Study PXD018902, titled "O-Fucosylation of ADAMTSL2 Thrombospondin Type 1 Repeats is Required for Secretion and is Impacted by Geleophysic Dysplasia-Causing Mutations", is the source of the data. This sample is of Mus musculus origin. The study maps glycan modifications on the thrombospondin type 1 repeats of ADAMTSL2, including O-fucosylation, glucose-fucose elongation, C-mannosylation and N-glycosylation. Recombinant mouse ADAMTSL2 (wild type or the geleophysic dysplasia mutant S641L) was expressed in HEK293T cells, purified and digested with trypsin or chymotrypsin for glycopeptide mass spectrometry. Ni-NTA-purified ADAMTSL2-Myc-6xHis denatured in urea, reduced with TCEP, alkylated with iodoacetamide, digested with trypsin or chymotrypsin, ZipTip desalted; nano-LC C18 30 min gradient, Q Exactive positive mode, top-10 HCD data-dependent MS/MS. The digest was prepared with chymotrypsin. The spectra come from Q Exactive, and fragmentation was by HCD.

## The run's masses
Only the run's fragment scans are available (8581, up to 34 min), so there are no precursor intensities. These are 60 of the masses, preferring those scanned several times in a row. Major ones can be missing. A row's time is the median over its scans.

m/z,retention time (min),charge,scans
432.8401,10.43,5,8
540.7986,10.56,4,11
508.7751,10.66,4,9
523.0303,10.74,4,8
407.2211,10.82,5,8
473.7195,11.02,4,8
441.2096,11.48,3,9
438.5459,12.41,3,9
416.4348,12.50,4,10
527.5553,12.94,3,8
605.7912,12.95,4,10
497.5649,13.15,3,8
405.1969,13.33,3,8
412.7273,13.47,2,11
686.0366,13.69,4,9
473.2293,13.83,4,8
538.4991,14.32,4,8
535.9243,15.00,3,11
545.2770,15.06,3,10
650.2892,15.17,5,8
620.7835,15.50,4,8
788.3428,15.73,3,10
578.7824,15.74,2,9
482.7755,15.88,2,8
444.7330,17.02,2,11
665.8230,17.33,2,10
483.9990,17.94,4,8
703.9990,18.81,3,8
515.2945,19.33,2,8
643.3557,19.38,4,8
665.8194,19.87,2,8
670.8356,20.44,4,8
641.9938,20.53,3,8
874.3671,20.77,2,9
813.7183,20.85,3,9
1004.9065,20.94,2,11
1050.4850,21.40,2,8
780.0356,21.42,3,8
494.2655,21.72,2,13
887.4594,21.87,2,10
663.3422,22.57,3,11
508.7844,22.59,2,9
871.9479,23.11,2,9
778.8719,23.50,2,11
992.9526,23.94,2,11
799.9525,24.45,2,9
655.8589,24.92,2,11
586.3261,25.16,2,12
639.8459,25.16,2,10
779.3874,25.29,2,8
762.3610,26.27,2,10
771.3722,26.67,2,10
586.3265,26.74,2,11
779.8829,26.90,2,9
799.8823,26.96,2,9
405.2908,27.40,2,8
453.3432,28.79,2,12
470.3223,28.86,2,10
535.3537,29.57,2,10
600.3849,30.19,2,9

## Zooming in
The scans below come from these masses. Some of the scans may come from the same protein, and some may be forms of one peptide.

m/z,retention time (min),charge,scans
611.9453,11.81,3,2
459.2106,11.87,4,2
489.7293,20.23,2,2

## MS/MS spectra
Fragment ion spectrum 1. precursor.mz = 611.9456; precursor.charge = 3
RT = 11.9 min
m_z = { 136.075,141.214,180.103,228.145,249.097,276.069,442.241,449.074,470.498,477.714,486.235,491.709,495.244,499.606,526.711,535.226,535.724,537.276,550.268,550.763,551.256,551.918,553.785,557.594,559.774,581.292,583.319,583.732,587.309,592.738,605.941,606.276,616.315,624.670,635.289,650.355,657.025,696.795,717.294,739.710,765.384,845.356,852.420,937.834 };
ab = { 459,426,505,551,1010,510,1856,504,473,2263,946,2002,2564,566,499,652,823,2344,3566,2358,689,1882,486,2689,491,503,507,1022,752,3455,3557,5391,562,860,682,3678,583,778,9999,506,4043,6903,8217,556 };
Proposed peptide: ARVDC(+57.02)DQHSDIAQRY
Confidence: 0.99
Explained peaks:
b(6)	717.294
y(7)	852.420
b(7)	845.356
prec-17^3	606.276
y(6)	765.384
y(5)	650.355
y(9)-18^2	550.268
prec-18^3	605.941
b(10)^2	592.738
y(8)^2	495.244
y(9)-17^2	550.763
y(4)	537.276
b(8)^2	491.709
b(4)	442.241
b(10)-18^2	583.732
y(8)-18^2	486.235
b(9)^2 isotope	535.724
y(11)^2	696.795
b(9)^2	535.226
b(2)	228.145
b(9)-17^2	526.711
Imm-Y	136.075

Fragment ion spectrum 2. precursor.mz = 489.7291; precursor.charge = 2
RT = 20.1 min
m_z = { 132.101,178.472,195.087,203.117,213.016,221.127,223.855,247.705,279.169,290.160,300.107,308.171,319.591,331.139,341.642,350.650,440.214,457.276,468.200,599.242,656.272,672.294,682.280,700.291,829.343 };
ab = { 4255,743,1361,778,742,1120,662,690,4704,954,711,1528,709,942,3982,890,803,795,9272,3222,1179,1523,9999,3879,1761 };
Proposed peptide: HGIC(+57.02)MTFL
Confidence: 0.99
Explained peaks:
b(6)-18	682.280
b(4)	468.200
y(2)	279.169
y(1)	132.101
b(6)-18^2	341.642
b(6)	700.291
b(5)	599.242
b(7)-18	829.343
b(3)	308.171
a(6)	672.294
b(2)	195.087
b(3)-18	290.160
b(6)^2	350.650

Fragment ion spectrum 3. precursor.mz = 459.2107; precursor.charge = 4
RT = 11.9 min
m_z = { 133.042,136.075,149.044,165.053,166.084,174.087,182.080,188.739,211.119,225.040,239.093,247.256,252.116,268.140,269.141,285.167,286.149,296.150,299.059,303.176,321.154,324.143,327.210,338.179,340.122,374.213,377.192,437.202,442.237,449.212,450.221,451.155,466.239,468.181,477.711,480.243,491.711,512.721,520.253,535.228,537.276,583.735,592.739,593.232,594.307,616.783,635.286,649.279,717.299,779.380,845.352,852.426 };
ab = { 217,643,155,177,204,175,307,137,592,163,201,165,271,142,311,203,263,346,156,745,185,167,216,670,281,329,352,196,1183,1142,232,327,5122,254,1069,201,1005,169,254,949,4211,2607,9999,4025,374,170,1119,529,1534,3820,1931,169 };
The same neutral mass as scan 1, in a different charge state and at about the same time. The peaks in common include scan 1's b(4), b(6), b(7), b(8)^2, b(9)^2, b(10)^2, y(4) and y(7).
Proposed peptide: ARVDC(+57.02)DQHSDIAQRY
Confidence: 0.99
Explained peaks:
b(10)^2	592.739
y(3)	466.239
y(4)	537.276
b(10)-18^2	583.735
b(7)	845.352
b(6)	717.299
b(4)	442.237
y(3)-17	449.212
b(8)^2	491.711
b(9)^2	535.228
y(2)	338.179
Imm-Y	136.075
b(2)-17	211.119
b(11)^2	649.279
y(4)^2	269.141
y(1)	182.080
internal-HSD	340.122
internal-DQHS	468.181
y(4)-17	520.253
Imm-C(cam)	133.042
b(3)	327.210
internal-QR	285.167
y(2)-17	321.154
y(10)^2	616.783
y(7)	852.426

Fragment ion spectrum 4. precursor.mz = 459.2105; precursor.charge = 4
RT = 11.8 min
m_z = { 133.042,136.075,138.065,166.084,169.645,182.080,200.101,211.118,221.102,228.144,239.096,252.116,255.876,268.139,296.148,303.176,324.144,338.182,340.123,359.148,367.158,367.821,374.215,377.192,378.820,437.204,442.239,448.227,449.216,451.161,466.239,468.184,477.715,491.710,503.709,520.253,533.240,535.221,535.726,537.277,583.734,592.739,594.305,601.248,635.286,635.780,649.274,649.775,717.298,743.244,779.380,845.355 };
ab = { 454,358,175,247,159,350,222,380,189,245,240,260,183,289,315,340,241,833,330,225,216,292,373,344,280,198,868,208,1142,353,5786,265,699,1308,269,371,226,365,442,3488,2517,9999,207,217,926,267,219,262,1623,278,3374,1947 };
Same precursor as scan 3 and at about the same time. Shared peaks include that scan's b(8)^2, b(9)^2, b(10)^2, b(11)^2, y(1), y(2), y(3) and y(4).
Proposed peptide: ARVDC(+57.02)DQHSDIAQRY
Confidence: 0.99
Explained peaks:
b(10)^2	592.739
y(3)	466.239
y(4)	537.277
b(10)-18^2	583.734
b(7)	845.355
b(6)	717.298
b(8)^2	491.710
y(3)-17	449.216
b(4)	442.239
y(2)	338.182
Imm-C(cam)	133.042
b(9)^2 isotope	535.726
b(2)-17	211.118
y(4)-17	520.253
b(9)^2	535.221
Imm-Y	136.075
y(1)	182.080
internal-HSD	340.123
internal-DQHS	468.184
b(11)^2 isotope	649.775
b(2)	228.144
b(6)^2	359.148
internal-AQ	200.101
b(11)^2	649.274
y(3)-18	448.227

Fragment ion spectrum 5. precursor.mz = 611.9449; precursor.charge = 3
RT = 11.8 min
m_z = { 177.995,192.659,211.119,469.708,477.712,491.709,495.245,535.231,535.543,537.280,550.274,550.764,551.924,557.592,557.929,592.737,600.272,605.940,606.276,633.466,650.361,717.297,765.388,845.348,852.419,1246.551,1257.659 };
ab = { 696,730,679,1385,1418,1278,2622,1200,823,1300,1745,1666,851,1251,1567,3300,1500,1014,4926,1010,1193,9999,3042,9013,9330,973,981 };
Same neutral mass as scan 4, at another charge and at about the same time. Shared peaks include scan 4's b(6), b(7), b(8)^2, b(9)^2, b(10)^2 and y(4).
Proposed peptide: ARVDC(+57.02)DQHSDIAQRY
Confidence: 0.90
Explained peaks:
b(6)	717.297
y(7)	852.419
b(7)	845.348
prec-17^3	606.276
b(10)^2	592.737
y(6)	765.388
y(8)^2	495.245
y(9)-18^2	550.274
y(9)-17^2	550.764
y(4)	537.280
b(8)^2	491.709
b(9)^2	535.231
y(5)	650.361
prec-18^3	605.940
b(2)-17	211.119

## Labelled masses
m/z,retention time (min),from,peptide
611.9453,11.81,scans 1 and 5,ARVDC(+57.02)DQHSDIAQRY
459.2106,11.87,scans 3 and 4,ARVDC(+57.02)DQHSDIAQRY
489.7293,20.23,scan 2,HGIC(+57.02)MTFL